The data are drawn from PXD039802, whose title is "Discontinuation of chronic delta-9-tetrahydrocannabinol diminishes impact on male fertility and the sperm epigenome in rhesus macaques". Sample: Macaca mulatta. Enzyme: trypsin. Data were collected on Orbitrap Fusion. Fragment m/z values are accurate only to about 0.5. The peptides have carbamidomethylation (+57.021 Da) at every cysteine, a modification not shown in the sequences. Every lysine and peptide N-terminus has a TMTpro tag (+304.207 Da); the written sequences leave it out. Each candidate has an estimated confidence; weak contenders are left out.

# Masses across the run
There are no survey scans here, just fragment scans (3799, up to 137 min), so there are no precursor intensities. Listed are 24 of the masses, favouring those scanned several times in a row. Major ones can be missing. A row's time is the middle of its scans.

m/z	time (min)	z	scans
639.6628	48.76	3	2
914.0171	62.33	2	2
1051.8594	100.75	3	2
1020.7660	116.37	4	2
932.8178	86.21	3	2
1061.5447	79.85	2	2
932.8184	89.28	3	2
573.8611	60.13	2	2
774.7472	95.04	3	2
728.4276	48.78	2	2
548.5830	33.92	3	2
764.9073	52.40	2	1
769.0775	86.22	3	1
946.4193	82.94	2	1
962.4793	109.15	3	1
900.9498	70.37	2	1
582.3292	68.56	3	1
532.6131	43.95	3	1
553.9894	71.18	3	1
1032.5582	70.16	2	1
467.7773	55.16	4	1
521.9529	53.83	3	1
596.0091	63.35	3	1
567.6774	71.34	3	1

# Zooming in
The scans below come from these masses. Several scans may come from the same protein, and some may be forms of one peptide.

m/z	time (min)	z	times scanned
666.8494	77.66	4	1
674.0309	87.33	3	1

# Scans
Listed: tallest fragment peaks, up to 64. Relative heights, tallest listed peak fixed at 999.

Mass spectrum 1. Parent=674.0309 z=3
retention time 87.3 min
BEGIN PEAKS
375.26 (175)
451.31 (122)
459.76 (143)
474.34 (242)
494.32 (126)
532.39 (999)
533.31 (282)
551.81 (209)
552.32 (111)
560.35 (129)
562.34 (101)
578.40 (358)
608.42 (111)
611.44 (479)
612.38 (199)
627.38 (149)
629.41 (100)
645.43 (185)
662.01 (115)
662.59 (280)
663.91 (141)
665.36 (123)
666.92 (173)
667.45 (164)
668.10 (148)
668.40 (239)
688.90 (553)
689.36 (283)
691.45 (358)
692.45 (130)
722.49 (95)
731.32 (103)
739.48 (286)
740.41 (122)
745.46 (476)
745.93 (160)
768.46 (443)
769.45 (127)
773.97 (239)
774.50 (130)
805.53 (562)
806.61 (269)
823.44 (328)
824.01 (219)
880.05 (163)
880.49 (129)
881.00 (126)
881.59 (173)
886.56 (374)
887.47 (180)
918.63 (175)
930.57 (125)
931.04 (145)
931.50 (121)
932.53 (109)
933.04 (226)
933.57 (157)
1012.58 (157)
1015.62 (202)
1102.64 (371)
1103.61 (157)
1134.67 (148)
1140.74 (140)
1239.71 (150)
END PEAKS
Matched peaks:
y3 375.26
y4 474.34
y5 611.44
y6 739.48
y7 886.56
y8 1015.62
y9 1102.64
y9^2 551.81
y10^2 608.42
y11^2 665.36
b3 578.40
b4 691.45
b5 805.53
b6 918.63
b8 1134.67
b11^2 773.97
b12^2 823.44
b13^2 880.05
b3-H2O 560.35
b7-H2O^2 494.32
prec-H2O^3 668.40
y5 isotope 612.38
b4 isotope 692.45
y6 isotope 740.41
b5 isotope 806.61
y7 isotope 887.47
y9 isotope 1103.61
First choice: DGTINLSEFQHVISR
ID confidence: very strong

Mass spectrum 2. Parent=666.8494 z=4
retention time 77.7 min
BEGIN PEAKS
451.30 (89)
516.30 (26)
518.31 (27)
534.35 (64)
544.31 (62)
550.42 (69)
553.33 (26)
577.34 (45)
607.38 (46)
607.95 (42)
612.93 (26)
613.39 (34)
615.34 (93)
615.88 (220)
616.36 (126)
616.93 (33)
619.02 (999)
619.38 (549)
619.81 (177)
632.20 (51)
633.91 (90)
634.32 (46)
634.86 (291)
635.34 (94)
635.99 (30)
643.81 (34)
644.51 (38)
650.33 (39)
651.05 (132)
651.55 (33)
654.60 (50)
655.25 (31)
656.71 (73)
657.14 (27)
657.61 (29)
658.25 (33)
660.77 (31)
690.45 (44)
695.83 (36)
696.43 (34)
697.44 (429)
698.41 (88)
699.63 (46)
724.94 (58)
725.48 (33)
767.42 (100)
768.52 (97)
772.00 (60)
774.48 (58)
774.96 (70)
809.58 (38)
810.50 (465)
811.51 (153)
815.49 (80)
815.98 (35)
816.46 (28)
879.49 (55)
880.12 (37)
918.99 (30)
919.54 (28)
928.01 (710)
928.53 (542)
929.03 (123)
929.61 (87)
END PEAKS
Matched peaks:
y10^2 633.91
y13^2 815.49
y15^2 928.01
y15^3 619.02
b3 534.35
b4 697.44
b5 810.50
b4 isotope 698.41
b5 isotope 811.51
First choice: AGTYLPQSYLIHEHM[Oxidation]VITDR
ID confidence: strong

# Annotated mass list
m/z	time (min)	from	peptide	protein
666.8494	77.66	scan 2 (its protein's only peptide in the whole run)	AGTYLPQSYLIHEHM[Oxidation]VITDR	ITM2B (rests on one peptide)
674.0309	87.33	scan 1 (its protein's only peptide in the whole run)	DGTINLSEFQHVISR	CIB1 (rests on one peptide)